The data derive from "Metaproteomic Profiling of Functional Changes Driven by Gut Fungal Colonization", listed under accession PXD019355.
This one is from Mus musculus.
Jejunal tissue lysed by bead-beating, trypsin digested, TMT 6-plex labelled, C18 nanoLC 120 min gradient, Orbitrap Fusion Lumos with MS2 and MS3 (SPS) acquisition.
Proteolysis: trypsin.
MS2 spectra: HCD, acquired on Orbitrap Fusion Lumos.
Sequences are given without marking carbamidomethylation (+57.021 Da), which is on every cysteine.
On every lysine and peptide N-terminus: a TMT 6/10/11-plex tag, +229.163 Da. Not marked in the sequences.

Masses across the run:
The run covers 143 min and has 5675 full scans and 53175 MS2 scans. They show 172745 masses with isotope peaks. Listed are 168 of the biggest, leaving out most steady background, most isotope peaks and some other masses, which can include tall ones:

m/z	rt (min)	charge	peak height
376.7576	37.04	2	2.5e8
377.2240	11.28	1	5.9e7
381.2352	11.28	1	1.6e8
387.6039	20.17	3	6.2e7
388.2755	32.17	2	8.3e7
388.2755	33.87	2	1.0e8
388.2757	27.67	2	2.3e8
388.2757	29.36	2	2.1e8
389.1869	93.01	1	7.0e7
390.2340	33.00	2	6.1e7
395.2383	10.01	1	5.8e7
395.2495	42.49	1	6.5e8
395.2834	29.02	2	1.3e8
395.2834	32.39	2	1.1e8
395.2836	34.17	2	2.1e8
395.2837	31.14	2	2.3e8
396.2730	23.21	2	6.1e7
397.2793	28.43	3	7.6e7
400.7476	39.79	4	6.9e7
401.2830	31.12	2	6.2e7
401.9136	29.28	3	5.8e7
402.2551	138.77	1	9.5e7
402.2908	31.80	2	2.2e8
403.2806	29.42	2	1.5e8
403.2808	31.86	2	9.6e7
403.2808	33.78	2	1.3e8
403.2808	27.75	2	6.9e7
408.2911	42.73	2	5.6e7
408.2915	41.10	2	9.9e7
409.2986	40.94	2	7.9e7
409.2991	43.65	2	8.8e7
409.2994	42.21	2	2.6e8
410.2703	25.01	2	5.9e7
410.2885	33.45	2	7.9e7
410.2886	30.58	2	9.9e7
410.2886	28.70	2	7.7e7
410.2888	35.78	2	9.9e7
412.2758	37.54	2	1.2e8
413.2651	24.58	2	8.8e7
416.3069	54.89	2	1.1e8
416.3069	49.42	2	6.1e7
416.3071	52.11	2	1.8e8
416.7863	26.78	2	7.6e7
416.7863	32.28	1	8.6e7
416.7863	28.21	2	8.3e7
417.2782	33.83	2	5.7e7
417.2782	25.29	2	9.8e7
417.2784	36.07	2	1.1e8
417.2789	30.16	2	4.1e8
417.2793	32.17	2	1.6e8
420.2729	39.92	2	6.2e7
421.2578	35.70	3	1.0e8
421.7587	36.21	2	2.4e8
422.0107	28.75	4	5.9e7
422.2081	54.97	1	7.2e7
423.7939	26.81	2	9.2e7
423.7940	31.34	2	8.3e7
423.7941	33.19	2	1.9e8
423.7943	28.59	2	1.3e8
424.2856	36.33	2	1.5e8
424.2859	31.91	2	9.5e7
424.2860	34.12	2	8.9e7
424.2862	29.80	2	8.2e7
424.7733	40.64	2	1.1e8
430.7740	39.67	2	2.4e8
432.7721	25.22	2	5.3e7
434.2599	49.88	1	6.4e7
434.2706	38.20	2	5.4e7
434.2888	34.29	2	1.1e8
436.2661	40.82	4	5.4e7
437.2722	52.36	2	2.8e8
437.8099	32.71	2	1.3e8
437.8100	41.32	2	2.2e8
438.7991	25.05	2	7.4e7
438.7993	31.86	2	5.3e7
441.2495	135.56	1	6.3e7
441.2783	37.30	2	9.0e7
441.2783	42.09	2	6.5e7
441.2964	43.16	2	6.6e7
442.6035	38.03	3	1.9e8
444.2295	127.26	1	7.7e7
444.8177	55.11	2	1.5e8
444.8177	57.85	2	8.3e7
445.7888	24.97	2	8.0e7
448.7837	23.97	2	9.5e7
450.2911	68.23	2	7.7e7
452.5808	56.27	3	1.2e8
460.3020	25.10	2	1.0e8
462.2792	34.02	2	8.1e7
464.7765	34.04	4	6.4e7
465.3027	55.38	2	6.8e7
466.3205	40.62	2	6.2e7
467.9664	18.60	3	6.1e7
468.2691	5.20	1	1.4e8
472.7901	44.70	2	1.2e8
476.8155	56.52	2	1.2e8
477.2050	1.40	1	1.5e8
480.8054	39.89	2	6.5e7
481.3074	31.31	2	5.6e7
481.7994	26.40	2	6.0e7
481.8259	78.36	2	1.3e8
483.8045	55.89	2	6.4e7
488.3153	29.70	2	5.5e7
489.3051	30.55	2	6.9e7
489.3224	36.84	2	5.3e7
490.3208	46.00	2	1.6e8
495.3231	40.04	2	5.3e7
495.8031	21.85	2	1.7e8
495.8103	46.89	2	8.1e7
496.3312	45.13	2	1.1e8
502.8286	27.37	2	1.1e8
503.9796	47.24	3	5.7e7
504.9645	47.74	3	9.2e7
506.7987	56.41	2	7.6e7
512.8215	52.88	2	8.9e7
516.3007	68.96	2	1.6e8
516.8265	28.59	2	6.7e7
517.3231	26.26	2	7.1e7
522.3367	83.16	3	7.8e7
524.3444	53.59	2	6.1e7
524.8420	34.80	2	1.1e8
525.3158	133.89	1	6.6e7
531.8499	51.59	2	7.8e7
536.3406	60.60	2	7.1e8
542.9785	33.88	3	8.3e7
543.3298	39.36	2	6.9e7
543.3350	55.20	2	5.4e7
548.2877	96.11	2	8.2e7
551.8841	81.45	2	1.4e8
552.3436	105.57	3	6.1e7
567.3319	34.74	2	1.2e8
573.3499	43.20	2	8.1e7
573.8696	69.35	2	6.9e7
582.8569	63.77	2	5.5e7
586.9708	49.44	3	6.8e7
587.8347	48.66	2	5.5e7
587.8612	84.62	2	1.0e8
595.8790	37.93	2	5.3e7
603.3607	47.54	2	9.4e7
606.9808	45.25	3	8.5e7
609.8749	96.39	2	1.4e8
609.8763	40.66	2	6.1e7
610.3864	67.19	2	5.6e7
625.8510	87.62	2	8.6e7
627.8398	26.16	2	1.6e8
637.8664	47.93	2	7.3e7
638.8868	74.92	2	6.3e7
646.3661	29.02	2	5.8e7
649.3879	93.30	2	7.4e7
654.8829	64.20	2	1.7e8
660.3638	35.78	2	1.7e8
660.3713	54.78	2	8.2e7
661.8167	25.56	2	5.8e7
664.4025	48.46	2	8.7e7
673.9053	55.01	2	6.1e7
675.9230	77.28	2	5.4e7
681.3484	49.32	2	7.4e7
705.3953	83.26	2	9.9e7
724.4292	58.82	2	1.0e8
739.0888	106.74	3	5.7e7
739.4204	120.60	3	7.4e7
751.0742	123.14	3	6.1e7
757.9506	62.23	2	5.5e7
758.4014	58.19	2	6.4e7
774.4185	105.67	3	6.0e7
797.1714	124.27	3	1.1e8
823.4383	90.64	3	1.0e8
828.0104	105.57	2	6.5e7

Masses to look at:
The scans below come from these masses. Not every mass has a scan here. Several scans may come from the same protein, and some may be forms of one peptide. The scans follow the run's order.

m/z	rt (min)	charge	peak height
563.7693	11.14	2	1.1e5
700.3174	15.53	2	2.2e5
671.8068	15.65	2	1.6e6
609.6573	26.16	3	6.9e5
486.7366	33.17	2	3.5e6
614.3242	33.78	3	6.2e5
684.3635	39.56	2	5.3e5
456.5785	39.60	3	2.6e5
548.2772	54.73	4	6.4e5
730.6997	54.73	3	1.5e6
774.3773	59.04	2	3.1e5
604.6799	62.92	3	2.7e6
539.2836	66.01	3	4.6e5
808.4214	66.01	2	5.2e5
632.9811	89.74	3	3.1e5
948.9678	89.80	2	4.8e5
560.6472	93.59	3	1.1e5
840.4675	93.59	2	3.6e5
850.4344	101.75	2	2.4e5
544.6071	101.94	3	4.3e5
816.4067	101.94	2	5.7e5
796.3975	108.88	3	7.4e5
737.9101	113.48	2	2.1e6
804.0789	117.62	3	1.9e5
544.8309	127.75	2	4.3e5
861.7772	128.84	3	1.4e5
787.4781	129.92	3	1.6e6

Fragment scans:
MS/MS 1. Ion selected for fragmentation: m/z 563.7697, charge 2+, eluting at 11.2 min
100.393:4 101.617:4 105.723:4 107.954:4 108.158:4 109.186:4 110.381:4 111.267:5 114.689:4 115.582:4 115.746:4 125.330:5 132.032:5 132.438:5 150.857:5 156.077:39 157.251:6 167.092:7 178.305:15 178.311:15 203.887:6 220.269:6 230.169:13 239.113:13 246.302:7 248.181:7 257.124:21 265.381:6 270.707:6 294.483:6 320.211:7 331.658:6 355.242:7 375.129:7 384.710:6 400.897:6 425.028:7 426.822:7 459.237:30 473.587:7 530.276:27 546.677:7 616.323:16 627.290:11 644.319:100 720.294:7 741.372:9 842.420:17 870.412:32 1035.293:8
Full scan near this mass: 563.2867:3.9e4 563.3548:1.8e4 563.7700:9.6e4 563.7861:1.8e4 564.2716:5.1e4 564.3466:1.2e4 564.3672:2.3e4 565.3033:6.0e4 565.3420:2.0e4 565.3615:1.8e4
Peptide candidates:
  NDANPETH [near certain]
Protein: Aconitate hydratase, mitochondrial (Aco2, Q99KI0)
Labelled peaks:
156.077 y1
230.169 tag ion
239.113 y2-H2O
257.124 y2
459.237 b2
530.276 b3
616.323 a4
627.290 b4-NH3
644.319 b4
741.372 b5
842.420 a6
870.412 b6

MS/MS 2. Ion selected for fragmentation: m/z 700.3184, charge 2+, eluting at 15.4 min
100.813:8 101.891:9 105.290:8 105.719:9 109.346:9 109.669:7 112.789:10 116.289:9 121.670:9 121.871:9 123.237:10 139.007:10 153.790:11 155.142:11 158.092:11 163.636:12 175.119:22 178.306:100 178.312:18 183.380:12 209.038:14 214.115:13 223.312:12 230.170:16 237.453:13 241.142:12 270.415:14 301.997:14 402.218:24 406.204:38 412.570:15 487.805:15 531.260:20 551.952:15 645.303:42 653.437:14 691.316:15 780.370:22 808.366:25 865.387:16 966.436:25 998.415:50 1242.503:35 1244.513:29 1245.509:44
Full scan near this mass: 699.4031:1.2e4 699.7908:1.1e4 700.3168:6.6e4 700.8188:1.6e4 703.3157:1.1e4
Peptide candidates:
  GDENYGEGSSR [near certain]
Protein: Aconitate hydratase, mitochondrial (Aco2, Q99KI0)
Labelled peaks:
158.092 y1-NH3
175.119 y1
230.170 tag ion
402.218 b2
406.204 y4
531.260 b3
645.303 b4
691.316 prec-H2O²⁺
780.370 a5
808.366 b5
865.387 b6
998.415 y9

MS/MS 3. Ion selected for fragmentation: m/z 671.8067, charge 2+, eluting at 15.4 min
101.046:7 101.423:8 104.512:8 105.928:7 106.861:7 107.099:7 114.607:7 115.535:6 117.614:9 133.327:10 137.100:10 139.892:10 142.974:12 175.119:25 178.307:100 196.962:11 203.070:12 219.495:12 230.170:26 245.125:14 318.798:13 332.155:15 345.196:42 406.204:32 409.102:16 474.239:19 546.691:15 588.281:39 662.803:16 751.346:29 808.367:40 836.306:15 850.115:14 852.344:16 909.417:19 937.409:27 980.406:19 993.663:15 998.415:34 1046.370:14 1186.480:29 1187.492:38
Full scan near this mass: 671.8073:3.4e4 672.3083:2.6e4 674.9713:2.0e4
Against scan 2, this peptide measures about 57.02 Da lighter. Recurring here: scan 2's y1, y4 and y9. Shifted by that mass: scan 2's b2 to 345.196 (b1 here), b3 to 474.239 (b2 here), b4 to 588.281 (b3 here), b5 to 751.346 (b4 here), b6 to 808.367 (b5 here).
Peptide candidates:
  DENYGEGSSR [near certain]
Protein: Aconitate hydratase, mitochondrial (Aco2, Q99KI0)
Labelled peaks:
175.119 y1
230.170 tag ion
245.125 y2-NH3
332.155 y3-NH3
345.196 b1
406.204 y4
474.239 b2
588.281 b3
662.803 prec-H2O²⁺
751.346 b4
808.367 b5
852.344 y8-NH3
909.417 a6
937.409 b6
980.406 y9-H2O
998.415 y9

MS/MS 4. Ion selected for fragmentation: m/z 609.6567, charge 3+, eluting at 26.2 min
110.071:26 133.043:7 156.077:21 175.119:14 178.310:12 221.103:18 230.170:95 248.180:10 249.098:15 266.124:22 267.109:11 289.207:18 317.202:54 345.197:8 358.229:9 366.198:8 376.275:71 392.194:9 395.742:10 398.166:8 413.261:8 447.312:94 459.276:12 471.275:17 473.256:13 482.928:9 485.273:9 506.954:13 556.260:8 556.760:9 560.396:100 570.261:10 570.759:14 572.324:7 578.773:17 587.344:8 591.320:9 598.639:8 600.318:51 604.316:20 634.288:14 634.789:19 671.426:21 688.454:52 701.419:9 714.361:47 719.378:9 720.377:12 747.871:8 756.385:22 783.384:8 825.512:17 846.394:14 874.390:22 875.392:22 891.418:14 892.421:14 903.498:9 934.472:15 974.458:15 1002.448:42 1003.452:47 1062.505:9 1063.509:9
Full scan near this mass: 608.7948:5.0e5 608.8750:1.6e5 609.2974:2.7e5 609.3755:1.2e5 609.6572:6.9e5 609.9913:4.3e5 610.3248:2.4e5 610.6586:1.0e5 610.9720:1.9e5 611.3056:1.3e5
Peptide candidates:
  SPGENCQHQLAK [near certain]
Protein: Tetratricopeptide repeat protein 38 (Ttc38, A3KMP2)
Labelled peaks:
110.071 H immonium
133.043 C(cam) immonium
230.170 tag ion
266.124 internal-QH
289.207 a1
317.202 b1
376.275 y1
398.166 internal-PGEN
413.261 y5²⁺
447.312 y2
471.275 b3
560.396 y3
570.261 b8²⁺
572.324 a4
600.318 b4
634.288 b9²⁺
634.789 b9²⁺+i
671.426 y4-NH3
688.454 y4
714.361 b5
825.512 y5
846.394 a6
874.390 b6
875.392 b6+i
974.458 a7
1002.448 b7
1003.452 b7+i

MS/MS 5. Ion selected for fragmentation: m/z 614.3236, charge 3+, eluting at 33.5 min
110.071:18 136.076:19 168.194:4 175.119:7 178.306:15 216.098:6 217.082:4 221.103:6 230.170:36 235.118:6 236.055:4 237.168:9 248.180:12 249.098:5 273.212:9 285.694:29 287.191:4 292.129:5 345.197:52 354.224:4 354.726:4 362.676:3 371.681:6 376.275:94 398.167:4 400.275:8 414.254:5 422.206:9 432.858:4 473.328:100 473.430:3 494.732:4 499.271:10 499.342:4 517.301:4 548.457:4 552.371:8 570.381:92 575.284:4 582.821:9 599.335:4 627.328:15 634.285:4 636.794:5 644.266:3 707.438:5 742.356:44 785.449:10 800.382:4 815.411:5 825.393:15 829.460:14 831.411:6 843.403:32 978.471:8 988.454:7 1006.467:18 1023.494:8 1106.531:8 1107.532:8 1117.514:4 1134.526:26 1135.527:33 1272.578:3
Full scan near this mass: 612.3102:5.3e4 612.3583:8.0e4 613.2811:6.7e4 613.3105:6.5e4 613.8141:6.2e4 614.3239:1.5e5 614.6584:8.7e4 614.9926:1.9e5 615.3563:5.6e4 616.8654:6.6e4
Peptide candidates:
  DPGQDTYQHPPK [near certain]
Protein: Aconitate hydratase, mitochondrial (Aco2, Q99KI0)
Labelled peaks:
110.071 H immonium
136.076 Y immonium
217.082 internal-DT
230.170 tag ion
235.118 internal-HP
237.168 y2²⁺
285.694 y3²⁺
292.129 internal-YQ
345.197 b1
354.224 y4²⁺
376.275 y1
398.167 internal-PGQD
414.254 a2
473.328 y2
499.271 b3
552.371 y3-H2O
570.381 y3
599.335 a4
627.328 b4
707.438 y4
742.356 b5
815.411 a6
825.393 b6-H2O
843.403 b6
978.471 a7
988.454 b7-H2O
1006.467 b7
1106.531 a8
1107.532 a8+i
1134.526 b8
1135.527 b8+i

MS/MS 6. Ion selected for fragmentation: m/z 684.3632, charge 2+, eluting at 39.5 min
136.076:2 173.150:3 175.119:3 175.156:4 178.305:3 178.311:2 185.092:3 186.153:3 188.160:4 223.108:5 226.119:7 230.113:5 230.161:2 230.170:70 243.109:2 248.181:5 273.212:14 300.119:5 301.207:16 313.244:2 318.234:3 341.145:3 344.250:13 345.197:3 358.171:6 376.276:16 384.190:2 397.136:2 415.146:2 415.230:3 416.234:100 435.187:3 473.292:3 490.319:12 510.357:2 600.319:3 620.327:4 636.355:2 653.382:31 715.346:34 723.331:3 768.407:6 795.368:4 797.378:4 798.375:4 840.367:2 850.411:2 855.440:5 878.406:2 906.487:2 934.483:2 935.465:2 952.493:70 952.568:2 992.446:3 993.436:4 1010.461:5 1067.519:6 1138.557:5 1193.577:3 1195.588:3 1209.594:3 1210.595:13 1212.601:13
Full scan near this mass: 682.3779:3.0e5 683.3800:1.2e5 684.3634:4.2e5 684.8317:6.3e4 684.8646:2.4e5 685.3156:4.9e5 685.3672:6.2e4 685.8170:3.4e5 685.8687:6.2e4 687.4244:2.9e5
Peptide candidates:
  ADPSDYNK [near certain]
Protein: Aconitate hydratase, mitochondrial (Aco2, Q99KI0)
Labelled peaks:
136.076 Y immonium
185.092 internal-PS
230.170 tag ion
273.212 a1
300.119 internal-DPS
301.207 b1
376.276 y1
415.146 internal-DPSD
416.234 b2
473.292 y2-NH3
490.319 y2
600.319 b4
636.355 y3-NH3
653.382 y3
715.346 b5
768.407 y4
850.411 a6
855.440 y5
878.406 b6
934.483 y6-H2O
935.465 y6-NH3
952.493 y6
992.446 b7
1067.519 y7

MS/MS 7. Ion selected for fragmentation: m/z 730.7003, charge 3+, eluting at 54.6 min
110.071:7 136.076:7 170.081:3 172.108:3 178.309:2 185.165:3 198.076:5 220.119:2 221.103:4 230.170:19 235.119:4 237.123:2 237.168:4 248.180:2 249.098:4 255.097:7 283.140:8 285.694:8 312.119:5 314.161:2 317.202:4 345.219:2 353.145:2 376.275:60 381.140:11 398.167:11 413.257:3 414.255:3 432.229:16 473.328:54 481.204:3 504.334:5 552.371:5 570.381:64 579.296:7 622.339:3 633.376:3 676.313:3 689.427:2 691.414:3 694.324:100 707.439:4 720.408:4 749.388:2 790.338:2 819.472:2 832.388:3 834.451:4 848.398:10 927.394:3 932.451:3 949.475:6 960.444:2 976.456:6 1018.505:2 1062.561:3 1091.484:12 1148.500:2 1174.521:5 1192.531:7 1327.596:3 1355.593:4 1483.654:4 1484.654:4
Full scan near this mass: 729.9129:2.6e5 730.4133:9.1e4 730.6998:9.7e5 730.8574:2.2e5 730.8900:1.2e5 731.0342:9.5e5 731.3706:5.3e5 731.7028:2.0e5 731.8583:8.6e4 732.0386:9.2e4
Relative to scan 5, this peptide measures about 349.13 Da heavier. The peaks in common include that scan's y1, y2, y2²⁺, y3, y3²⁺ and y4. Moved by the same mass: that scan's b1 to 694.324 (b4 here), b3 to 848.398 (b6 here), b4 to 976.456 (b7 here), b5 to 1091.484 (b8 here), b6 to 1192.531 (b9 here).
Peptide candidates:
  SDFDPGQDTYQHPPK [near certain]
Protein: Aconitate hydratase, mitochondrial (Aco2, Q99KI0)
Labelled peaks:
110.071 H immonium
136.076 Y immonium
230.170 tag ion
235.119 internal-HP
237.168 y2²⁺
283.140 internal-PGQ
285.694 y3²⁺
317.202 b1
376.275 y1
398.167 internal-DPGQ
432.229 b2
473.328 y2
552.371 y3-H2O
570.381 y3
579.296 b3
676.313 b4-H2O
689.427 y4-H2O
694.324 b4
707.439 y4
848.398 b6
976.456 b7
1091.484 b8
1174.521 b9-H2O
1192.531 b9
1327.596 a10
1355.593 b10
1483.654 b11
1484.654 b11+i

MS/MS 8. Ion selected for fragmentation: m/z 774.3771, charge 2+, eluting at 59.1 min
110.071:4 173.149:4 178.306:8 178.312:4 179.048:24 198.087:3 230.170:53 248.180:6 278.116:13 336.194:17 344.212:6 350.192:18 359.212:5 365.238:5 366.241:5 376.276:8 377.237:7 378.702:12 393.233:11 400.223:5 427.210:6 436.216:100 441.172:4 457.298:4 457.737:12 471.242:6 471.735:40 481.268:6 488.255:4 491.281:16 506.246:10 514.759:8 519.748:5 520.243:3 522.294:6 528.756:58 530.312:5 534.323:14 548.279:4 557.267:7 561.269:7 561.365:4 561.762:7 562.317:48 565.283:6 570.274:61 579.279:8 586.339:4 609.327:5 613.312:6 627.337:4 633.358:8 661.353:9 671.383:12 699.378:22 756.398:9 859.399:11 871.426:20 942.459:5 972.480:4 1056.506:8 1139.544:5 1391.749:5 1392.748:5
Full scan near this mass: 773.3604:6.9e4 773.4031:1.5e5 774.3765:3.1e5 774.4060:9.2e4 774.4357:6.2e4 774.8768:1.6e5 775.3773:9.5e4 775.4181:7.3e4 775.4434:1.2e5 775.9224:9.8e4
Peptide candidates:
  FNAHGDANTIVC [near certain]
Protein: Galectin-1 (Lgals1, P16045)
Labelled peaks:
110.071 H immonium
179.048 y1
230.170 tag ion
278.116 y2
377.237 b1
427.210 b6-H2O²⁺
436.216 b6²⁺
471.735 b7²⁺
491.281 b2
519.748 b8-H2O²⁺
520.243 b8-NH3²⁺
528.756 b8²⁺
534.323 a3
562.317 b3
570.274 b9-H2O²⁺
579.279 b9²⁺
671.383 a4
699.378 b4
756.398 b5
871.426 b6
942.459 b7
1056.506 b8
1139.544 b9-H2O

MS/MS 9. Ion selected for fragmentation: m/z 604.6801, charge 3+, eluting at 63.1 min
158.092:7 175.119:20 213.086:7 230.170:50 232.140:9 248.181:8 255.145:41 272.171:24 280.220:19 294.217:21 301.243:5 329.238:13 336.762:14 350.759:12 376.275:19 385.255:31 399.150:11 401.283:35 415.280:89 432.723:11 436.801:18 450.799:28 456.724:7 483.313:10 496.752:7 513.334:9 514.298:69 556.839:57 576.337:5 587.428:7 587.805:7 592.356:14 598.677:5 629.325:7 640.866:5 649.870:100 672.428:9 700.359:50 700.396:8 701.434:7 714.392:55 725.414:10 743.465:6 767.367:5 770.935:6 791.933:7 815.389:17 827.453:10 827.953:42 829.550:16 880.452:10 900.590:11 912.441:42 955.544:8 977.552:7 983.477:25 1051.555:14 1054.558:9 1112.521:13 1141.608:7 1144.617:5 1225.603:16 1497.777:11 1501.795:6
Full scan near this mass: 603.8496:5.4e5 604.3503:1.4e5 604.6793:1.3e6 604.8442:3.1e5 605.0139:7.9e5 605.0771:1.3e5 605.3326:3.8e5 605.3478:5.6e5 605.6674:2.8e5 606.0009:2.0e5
Peptide candidates:
  KLEAPDADELPR [near certain]
Protein: Aconitate hydratase, mitochondrial (Aco2, Q99KI0)
Labelled peaks:
158.092 y1-NH3
175.119 y1
213.086 internal-PD
230.170 tag ion
255.145 y2-NH3
272.171 y2
294.217 b1²⁺
350.759 b2²⁺
385.255 y3
399.150 internal-PDAD
415.280 b3²⁺
450.799 b4²⁺
456.724 y8²⁺
514.298 y4
556.839 b6²⁺
587.428 b1
592.356 b7²⁺
598.677 prec-H2O³⁺
629.325 y5
640.866 b8-H2O²⁺
649.870 b8²⁺
700.359 y6
714.392 b9²⁺
770.935 b10²⁺
815.389 y7
829.550 b3
900.590 b4
912.441 y8
983.477 y9
1112.521 y10
1225.603 y11

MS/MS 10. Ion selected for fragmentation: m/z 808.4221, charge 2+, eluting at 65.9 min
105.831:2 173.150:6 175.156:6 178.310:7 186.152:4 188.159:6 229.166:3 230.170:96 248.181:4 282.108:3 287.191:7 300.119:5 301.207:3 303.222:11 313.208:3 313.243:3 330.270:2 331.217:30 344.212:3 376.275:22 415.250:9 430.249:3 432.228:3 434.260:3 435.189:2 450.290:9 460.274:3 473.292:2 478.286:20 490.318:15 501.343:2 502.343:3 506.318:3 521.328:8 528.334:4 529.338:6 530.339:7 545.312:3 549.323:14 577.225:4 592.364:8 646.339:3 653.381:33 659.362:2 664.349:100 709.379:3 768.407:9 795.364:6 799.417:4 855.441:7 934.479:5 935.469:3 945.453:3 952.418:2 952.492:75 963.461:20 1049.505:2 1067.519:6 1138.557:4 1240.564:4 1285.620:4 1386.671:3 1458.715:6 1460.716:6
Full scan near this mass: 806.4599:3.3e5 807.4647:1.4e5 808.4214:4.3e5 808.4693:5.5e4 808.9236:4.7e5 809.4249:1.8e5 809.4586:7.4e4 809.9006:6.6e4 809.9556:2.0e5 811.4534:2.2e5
Against scan 6, this peptide measures about 248.12 Da heavier. The peaks in common include scan 6's y1, y2, y3, y4, y5, y6 and y7. Shifted by that mass: scan 6's b1 to 549.323 (b3 here), b2 to 664.349 (b4 here), b5 to 963.461 (b7 here), b7 to 1240.564 (b9 here).
Peptide candidates:
  TFADPSDYNK [near certain]
Protein: Aconitate hydratase, mitochondrial (Aco2, Q99KI0)
Labelled peaks:
230.170 tag ion
282.108 internal-DPS-H2O
300.119 internal-DPS
303.222 a1
331.217 b1
376.275 y1
450.290 a2
460.274 b2-H2O
473.292 y2-NH3
478.286 b2
490.318 y2
521.328 a3
549.323 b3
577.225 internal-PSDYN
646.339 b4-H2O
653.381 y3
664.349 b4
768.407 y4
799.417 prec-H2O²⁺
855.441 y5
934.479 y6-H2O
935.469 y6-NH3
945.453 b7-H2O
952.492 y6
963.461 b7
1049.505 y7-H2O
1067.519 y7
1138.557 y8
1240.564 b9
1285.620 y9

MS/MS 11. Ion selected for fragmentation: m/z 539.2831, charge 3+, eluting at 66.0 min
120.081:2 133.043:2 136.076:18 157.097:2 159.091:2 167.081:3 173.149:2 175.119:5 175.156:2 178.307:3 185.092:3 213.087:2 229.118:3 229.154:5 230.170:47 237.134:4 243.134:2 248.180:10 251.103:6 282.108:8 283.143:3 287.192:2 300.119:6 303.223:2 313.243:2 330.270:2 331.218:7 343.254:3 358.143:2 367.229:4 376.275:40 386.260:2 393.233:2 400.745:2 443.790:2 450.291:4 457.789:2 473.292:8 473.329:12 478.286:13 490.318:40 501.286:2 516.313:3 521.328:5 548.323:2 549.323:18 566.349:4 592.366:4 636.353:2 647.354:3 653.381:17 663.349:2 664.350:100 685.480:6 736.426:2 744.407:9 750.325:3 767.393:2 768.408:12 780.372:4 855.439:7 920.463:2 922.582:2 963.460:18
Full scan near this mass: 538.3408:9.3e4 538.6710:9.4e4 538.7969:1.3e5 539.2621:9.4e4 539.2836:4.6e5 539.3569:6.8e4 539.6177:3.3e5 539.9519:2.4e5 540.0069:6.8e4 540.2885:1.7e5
Same neutral mass as scan 10, at another charge and at about the same time. The peaks in common include that scan's b3, b4, b7, y1, y2, y3, y4 and y5.
Peptide candidates:
  TFADPSDYNK [near certain]
Protein: Aconitate hydratase, mitochondrial (Aco2, Q99KI0)
Labelled peaks:
120.081 F immonium
136.076 Y immonium
157.097 internal-PS-CO
167.081 internal-PS-H2O
185.092 internal-PS
213.087 internal-DP
230.170 tag ion
282.108 internal-DPS-H2O
300.119 internal-DPS
303.223 a1
331.218 b1
376.275 y1
450.291 a2
473.292 y2-NH3
478.286 b2
490.318 y2
521.328 a3
549.323 b3
636.353 y3-NH3
653.381 y3
664.350 b4
768.408 y4
855.439 y5
963.460 b7

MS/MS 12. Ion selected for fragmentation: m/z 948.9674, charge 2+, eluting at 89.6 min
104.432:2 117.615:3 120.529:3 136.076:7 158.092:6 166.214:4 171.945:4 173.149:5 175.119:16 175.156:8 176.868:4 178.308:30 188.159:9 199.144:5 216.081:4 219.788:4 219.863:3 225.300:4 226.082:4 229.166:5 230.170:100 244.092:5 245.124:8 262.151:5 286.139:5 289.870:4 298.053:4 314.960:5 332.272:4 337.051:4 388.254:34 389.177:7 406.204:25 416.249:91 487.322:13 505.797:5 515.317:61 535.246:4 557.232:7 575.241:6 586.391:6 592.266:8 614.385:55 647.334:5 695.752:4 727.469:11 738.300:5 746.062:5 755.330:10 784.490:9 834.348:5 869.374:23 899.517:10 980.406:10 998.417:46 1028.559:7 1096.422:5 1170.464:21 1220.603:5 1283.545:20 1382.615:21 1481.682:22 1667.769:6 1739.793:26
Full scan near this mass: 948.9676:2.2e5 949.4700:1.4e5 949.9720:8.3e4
Compared with scan 2, the neutral mass is about 497.30 Da heavier. Shared peaks include scan 2's y1, y4 and y9. Shifted by that mass: that scan's b2 to 899.517 (b6 here), b3 to 1028.559 (b7 here).
Peptide candidates:
  WVVIGDENYGEGSSR [near certain]
Protein: Aconitate hydratase, mitochondrial (Aco2, Q99KI0)
Labelled peaks:
136.076 Y immonium
158.092 y1-NH3
175.119 y1
199.144 internal-VV
226.082 internal-EN-H2O
230.170 tag ion
244.092 internal-EN
245.124 y2-NH3
262.151 y2
286.139 internal-IGD
388.254 a1
389.177 y4-NH3
406.204 y4
416.249 b1
487.322 a2
515.317 b2
535.246 y5
575.241 y6-NH3
586.391 a3
592.266 y6
614.385 b3
727.469 b4
738.300 y7-NH3
755.330 y7
784.490 b5
869.374 y8
899.517 b6
980.406 y9-H2O
998.417 y9
1028.559 b7
1096.422 y10-NH3
1170.464 y11
1283.545 y12
1382.615 y13
1481.682 y14

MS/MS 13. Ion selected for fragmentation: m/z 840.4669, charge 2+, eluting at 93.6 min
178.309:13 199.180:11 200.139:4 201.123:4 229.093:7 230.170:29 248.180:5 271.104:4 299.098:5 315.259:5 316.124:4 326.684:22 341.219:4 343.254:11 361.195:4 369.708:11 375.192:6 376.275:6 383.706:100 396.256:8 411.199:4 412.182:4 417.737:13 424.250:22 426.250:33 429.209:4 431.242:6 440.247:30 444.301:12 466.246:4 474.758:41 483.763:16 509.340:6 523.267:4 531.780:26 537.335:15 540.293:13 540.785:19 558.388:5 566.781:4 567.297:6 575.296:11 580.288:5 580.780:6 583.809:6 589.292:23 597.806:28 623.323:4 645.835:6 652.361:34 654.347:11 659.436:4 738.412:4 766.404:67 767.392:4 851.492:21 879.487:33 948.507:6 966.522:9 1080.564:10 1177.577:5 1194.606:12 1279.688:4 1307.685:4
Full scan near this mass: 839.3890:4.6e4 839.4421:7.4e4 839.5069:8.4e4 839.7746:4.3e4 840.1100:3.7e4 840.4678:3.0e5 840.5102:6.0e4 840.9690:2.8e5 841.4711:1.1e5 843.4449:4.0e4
Peptide candidates:
  GHLDNISNNLLIGA [near certain]
Protein: Aconitate hydratase, mitochondrial (Aco2, Q99KI0)
Labelled peaks:
201.123 internal-IS
229.093 internal-NN
230.170 tag ion
316.124 internal-SNN
341.219 internal-NLL
396.256 a2
424.250 b2
429.209 internal-NISN
474.758 b7-H2O²⁺
483.763 b7²⁺
509.340 a3
531.780 b8-H2O²⁺
537.335 b3
540.785 b8²⁺
589.292 b9-NH3²⁺
597.806 b9²⁺
645.835 b10-NH3²⁺
652.361 b4
654.347 b10²⁺
738.412 a5
766.404 b5
851.492 a6
879.487 b6
948.507 b7-H2O
966.522 b7
1080.564 b8
1177.577 b9-NH3
1194.606 b9
1279.688 a10
1307.685 b10

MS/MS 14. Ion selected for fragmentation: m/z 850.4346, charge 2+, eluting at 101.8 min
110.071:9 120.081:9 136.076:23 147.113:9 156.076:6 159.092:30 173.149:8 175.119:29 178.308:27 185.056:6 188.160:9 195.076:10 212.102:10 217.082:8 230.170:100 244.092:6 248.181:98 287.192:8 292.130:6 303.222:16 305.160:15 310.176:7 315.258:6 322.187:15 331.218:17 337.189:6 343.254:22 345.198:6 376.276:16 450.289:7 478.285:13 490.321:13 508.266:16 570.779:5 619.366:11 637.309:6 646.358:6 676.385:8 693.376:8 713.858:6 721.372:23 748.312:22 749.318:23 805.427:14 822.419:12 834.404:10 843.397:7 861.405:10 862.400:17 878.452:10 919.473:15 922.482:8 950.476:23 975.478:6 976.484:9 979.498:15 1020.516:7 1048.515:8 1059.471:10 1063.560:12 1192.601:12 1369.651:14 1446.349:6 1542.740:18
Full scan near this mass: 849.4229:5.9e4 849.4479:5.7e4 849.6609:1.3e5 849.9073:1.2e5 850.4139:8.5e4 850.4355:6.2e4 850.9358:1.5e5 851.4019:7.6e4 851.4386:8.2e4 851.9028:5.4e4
Peptide candidates:
  TFNETQIEWFR [near certain]
Protein: Aconitate hydratase, mitochondrial (Aco2, Q99KI0)
Labelled peaks:
120.081 F immonium
159.092 W immonium
175.119 y1
230.170 tag ion
303.222 a1
305.160 y2-NH3
322.187 y2
331.218 b1
450.289 a2
478.285 b2
508.266 y3
637.309 y4
693.376 a4
721.372 b4
822.419 b5
878.452 y6
922.482 a6
950.476 b6
979.498 y7
1063.560 b7
1192.601 b8
1369.651 y10

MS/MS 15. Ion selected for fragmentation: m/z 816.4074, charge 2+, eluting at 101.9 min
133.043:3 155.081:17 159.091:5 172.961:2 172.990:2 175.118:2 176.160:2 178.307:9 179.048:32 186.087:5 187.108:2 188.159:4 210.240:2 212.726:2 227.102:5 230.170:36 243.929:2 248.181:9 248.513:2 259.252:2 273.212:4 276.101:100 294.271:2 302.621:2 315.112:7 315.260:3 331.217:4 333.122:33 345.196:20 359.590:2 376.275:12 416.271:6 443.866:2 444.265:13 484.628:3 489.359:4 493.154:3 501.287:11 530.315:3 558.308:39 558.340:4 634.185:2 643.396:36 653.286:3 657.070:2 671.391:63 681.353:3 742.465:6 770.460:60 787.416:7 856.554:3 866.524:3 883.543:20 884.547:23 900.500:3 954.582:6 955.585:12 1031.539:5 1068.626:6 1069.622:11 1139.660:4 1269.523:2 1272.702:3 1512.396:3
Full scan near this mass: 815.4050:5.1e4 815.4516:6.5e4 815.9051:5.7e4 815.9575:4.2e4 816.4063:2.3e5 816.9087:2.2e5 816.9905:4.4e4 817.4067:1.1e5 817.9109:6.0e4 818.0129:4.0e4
Peptide candidates:
  DVGGIVLANACGPC [near certain]
Protein: Aconitate hydratase, mitochondrial (Aco2, Q99KI0)
Labelled peaks:
133.043 C(cam) immonium
155.081 internal-GP
179.048 y1
186.087 internal-AN
230.170 tag ion
276.101 y2
315.112 y3-H2O
333.122 y3
345.196 b1
416.271 a2
444.265 b2
493.154 y4
501.287 b3
530.315 a4
558.308 b4
643.396 a5
671.391 b5
742.465 a6
770.460 b6
883.543 b7
954.582 b8
1068.626 b9
1139.660 b10

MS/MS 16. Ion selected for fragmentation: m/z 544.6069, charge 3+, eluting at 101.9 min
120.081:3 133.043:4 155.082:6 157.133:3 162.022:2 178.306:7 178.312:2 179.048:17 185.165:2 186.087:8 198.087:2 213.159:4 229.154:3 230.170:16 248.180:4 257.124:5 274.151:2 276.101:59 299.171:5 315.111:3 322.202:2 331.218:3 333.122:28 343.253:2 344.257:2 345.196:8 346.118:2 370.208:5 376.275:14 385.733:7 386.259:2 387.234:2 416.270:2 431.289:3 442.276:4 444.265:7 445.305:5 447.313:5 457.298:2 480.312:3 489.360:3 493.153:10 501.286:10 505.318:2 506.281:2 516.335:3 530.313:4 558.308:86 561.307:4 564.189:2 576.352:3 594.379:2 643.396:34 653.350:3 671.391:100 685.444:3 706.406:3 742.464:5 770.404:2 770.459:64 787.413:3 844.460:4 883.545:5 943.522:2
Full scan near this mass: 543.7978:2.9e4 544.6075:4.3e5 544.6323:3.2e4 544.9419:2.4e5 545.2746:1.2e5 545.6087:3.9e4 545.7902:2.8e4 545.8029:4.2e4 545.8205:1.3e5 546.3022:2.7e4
The same neutral mass as scan 15, at another charge and at about the same time. Recurring here: that scan's b4, b5, b6, b7, y1, y2, y3 and y4.
Peptide candidates:
  DVGGIVLANACGPC [near certain]
Protein: Aconitate hydratase, mitochondrial (Aco2, Q99KI0)
Labelled peaks:
133.043 C(cam) immonium
155.082 internal-GP
179.048 y1
185.165 internal-IV-CO
186.087 internal-AN
213.159 internal-IV
230.170 tag ion
257.124 internal-ANA
276.101 y2
299.171 internal-LAN
315.111 y3-H2O
333.122 y3
345.196 b1
346.118 internal-NAC
370.208 internal-LANA
416.270 a2
444.265 b2
493.153 y4
501.286 b3
530.313 a4
558.308 b4
564.189 y5
643.396 a5
671.391 b5
742.464 a6
770.459 b6
883.545 b7

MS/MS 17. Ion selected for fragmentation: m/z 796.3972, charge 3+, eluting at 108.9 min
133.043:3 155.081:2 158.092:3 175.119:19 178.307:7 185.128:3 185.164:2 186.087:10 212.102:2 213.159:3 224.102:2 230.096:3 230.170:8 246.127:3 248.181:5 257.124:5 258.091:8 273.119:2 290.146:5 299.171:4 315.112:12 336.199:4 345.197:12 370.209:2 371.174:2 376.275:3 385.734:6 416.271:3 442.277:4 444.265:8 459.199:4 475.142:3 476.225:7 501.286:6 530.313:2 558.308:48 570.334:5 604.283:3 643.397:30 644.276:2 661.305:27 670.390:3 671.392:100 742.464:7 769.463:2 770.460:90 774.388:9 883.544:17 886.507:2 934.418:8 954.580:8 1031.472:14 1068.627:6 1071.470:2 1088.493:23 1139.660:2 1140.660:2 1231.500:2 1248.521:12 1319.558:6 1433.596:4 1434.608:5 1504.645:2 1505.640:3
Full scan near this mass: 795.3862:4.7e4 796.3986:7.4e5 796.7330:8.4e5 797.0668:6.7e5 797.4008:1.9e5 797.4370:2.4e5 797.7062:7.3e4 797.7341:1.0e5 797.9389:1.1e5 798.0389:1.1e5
Relative to scan 15, the neutral mass is about 755.37 Da heavier. Recurring here: that scan's b3, b4, b5, b6, b7, b8, b9 and b10. Shifted by that mass: that scan's y1 to 934.418 (y7 here), y2 to 1031.472 (y8 here), y3 to 1088.493 (y9 here), y4 to 1248.521 (y10 here).
Peptide candidates:
  DVGGIVLANACGPCIGQWDR [near certain]
Protein: Aconitate hydratase, mitochondrial (Aco2, Q99KI0)
Labelled peaks:
133.043 C(cam) immonium
155.081 internal-GP
158.092 y1-NH3
175.119 y1
185.128 internal-LA
185.164 internal-IV-CO
186.087 internal-AN
213.159 internal-IV
230.096 internal-PC-CO
230.170 tag ion
257.124 internal-ANA
258.091 internal-PC
273.119 y2-NH3
290.146 y2
299.171 internal-LAN
315.112 internal-CGP
345.197 b1
370.209 internal-LANA
371.174 internal-PCI
416.271 a2
444.265 b2
459.199 y3-NH3
475.142 internal-CGPC
476.225 y3
501.286 b3
530.313 a4
558.308 b4
604.283 y4
643.397 a5
644.276 y5-NH3
661.305 y5
671.392 b5
742.464 a6
770.460 b6
774.388 y6
883.544 b7
934.418 y7
954.580 b8
1031.472 y8
1068.627 b9
1071.470 y9-NH3
1088.493 y9
1139.660 b10
1140.660 b10+i
1231.500 y10-NH3
1248.521 y10
1319.558 y11
1433.596 y12
1434.608 y12+i
1504.645 y13
1505.640 y13+i

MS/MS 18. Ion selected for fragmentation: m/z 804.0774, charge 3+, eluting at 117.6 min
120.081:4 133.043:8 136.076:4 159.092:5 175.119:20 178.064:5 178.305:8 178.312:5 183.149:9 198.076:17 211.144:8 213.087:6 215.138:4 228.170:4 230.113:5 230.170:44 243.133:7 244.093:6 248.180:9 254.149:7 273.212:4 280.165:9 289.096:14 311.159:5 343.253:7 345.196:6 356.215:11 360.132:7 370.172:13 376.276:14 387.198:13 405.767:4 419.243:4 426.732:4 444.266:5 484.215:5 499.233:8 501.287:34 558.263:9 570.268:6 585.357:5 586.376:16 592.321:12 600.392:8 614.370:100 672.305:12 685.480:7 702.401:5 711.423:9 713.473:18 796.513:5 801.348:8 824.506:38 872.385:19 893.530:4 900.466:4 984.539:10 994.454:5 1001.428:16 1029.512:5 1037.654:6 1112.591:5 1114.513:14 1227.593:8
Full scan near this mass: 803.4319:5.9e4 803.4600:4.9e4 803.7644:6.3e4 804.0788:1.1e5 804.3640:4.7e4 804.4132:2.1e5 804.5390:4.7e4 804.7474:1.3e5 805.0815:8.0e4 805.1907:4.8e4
Peptide candidates:
  DVGLPLCQALLEAENGNPDR [near certain]
Protein: Tetratricopeptide repeat protein 38 (Ttc38, A3KMP2)
Labelled peaks:
133.043 C(cam) immonium
175.119 y1
183.149 internal-LP-CO
211.144 internal-LP
213.087 internal-PD
215.138 internal-LE-CO
230.170 tag ion
243.133 internal-LE
244.093 internal-EN
289.096 internal-CQ
345.196 b1
356.215 internal-LLE
360.132 internal-CQA
370.172 y3-NH3
387.198 y3
444.266 b2
484.215 y4-NH3
499.233 internal-PLCQ
501.287 b3
558.263 y5
570.268 internal-PLCQA
586.376 a4
614.370 b4
672.305 y6
711.423 b5
796.513 a6
801.348 y7
824.506 b6
872.385 y8
984.539 b7
1001.428 y9
1112.591 b8
1114.513 y10
1227.593 y11

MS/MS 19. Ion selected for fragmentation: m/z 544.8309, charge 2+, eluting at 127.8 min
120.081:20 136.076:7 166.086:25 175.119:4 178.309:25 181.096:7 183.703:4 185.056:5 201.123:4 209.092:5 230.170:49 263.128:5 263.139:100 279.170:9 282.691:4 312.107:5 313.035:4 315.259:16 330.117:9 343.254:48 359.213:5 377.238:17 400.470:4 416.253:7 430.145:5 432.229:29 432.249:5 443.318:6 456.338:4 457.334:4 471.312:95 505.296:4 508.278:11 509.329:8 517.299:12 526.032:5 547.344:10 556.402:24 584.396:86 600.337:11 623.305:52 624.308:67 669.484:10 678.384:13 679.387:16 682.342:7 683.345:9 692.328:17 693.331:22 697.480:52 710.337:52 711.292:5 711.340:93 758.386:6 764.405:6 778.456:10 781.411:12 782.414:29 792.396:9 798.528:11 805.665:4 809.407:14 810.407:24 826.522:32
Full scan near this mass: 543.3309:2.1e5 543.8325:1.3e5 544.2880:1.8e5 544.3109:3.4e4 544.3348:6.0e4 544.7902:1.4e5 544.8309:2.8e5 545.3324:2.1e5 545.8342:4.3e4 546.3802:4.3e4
Peptide candidates:
  LQLLEPF [near certain]
Protein: Aconitate hydratase, mitochondrial (Aco2, Q99KI0)
Labelled peaks:
120.081 F immonium
166.086 y1
230.170 tag ion
263.139 y2
315.259 a1
343.254 b1
443.318 a2
471.312 b2
556.402 a3
584.396 b3
600.337 y5-H2O
669.484 a4
697.480 b4
798.528 a5
826.522 b5

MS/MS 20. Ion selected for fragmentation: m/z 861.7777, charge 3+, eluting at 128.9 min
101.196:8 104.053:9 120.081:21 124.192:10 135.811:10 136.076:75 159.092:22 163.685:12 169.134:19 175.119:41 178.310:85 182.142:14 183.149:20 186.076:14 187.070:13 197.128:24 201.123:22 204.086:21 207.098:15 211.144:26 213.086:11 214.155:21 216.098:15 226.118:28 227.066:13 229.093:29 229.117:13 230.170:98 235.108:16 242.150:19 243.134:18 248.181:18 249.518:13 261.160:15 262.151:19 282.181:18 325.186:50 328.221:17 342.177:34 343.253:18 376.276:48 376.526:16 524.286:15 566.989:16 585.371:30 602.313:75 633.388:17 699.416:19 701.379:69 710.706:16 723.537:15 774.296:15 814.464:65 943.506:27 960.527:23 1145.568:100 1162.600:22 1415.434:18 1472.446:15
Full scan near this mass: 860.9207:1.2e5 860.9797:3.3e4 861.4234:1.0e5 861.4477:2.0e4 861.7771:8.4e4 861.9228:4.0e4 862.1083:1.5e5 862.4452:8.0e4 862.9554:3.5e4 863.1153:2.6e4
Peptide candidates:
  GWEVLESDLYAMNFNPIISR [near certain]
Protein: NAD(P)H dehydrogenase [quinone] 1 (Nqo1, Q64669)
Labelled peaks:
104.053 M immonium
120.081 F immonium
136.076 Y immonium
159.092 W immonium
175.119 y1
230.170 tag ion
262.151 y2
325.186 internal-NPI
585.371 y5
602.313 b3
699.416 y6
701.379 b4
814.464 b5
943.506 b6
960.527 y8
1145.568 b8
1162.600 y10

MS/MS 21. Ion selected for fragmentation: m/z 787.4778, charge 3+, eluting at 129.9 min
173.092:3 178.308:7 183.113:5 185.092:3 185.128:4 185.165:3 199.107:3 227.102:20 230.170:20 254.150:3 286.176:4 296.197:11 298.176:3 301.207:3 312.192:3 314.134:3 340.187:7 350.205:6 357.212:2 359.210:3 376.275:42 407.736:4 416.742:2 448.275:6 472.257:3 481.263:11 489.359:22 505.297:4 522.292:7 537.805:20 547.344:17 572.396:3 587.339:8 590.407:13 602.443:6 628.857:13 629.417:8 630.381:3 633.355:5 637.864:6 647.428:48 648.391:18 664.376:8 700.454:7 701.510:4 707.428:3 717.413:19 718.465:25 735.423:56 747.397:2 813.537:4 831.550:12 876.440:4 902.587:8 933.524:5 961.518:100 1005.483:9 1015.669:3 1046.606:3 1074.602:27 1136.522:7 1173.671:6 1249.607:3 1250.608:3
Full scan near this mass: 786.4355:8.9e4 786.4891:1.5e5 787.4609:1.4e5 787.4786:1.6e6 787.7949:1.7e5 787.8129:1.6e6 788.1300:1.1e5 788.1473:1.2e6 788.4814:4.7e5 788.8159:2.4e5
Peptide candidates:
  AFVTSPEIVTALAIAGTLK [near certain]
Protein: Aconitate hydratase, mitochondrial (Aco2, Q99KI0)
Labelled peaks:
173.092 internal-TA
185.092 internal-SP
185.128 internal-AL
199.107 internal-PE-CO
227.102 internal-PE
230.170 tag ion
286.176 internal-TAL
301.207 b1
314.134 internal-SPE
340.187 internal-PEI
357.212 internal-TALA
376.275 y1
448.275 b2
489.359 y2
547.344 b3
572.396 y3-H2O
590.407 y3
629.417 y4-H2O
630.381 b4-H2O
647.428 y4
648.391 b4
700.454 y12²⁺
707.428 a5
717.413 b5-H2O
718.465 y5
735.423 b5
813.537 y6-H2O
831.550 y6
902.587 y7
933.524 a7
961.518 b7
1015.669 y8
1046.606 a8
1074.602 b8
1173.671 b9

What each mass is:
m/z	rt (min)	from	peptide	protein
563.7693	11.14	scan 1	NDANPETH	Aco2
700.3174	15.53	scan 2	GDENYGEGSSR	Aco2
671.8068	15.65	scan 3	DENYGEGSSR	Aco2
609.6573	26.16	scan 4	SPGENCQHQLAK	Ttc38
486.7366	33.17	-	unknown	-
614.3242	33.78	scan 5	DPGQDTYQHPPK	Aco2
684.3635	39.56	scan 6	ADPSDYNK	Aco2
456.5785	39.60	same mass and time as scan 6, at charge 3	ADPSDYNK	Aco2
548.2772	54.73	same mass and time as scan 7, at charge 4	SDFDPGQDTYQHPPK	Aco2
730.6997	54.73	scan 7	SDFDPGQDTYQHPPK	Aco2
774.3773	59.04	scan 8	FNAHGDANTIVC	Lgals1
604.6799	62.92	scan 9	KLEAPDADELPR	Aco2
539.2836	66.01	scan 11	TFADPSDYNK	Aco2
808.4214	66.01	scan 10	TFADPSDYNK	Aco2
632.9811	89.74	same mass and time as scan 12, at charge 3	WVVIGDENYGEGSSR	Aco2
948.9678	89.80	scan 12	WVVIGDENYGEGSSR	Aco2
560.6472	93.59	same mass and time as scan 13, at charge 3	GHLDNISNNLLIGA	Aco2
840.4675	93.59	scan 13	GHLDNISNNLLIGA	Aco2
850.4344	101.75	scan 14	TFNETQIEWFR	Aco2
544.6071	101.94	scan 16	DVGGIVLANACGPC	Aco2
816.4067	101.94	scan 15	DVGGIVLANACGPC	Aco2
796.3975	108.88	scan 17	DVGGIVLANACGPCIGQWDR	Aco2
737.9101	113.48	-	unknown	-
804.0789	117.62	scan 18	DVGLPLCQALLEAENGNPDR	Ttc38
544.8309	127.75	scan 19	LQLLEPF	Aco2
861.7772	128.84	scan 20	GWEVLESDLYAMNFNPIISR	Nqo1
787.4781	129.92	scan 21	AFVTSPEIVTALAIAGTLK	Aco2

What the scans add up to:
- Scans 1, 2, 3, 5, 6, 7, 9, 10, 11, 12, 13, 14, 15, 16, 17, 19 and 21: 15 peptides of Aconitate hydratase, mitochondrial (Aco2, Q99KI0). These scans cover residues 438-457, 480-506, 523-549, 565-571, 608-621, 657-671, 708-717 and 757-767 of its 780 residues.
- Scans 4 and 18: 2 peptides of Tetratricopeptide repeat protein 38 (Ttc38, A3KMP2). These scans cover residues 358-389 of its 465 residues.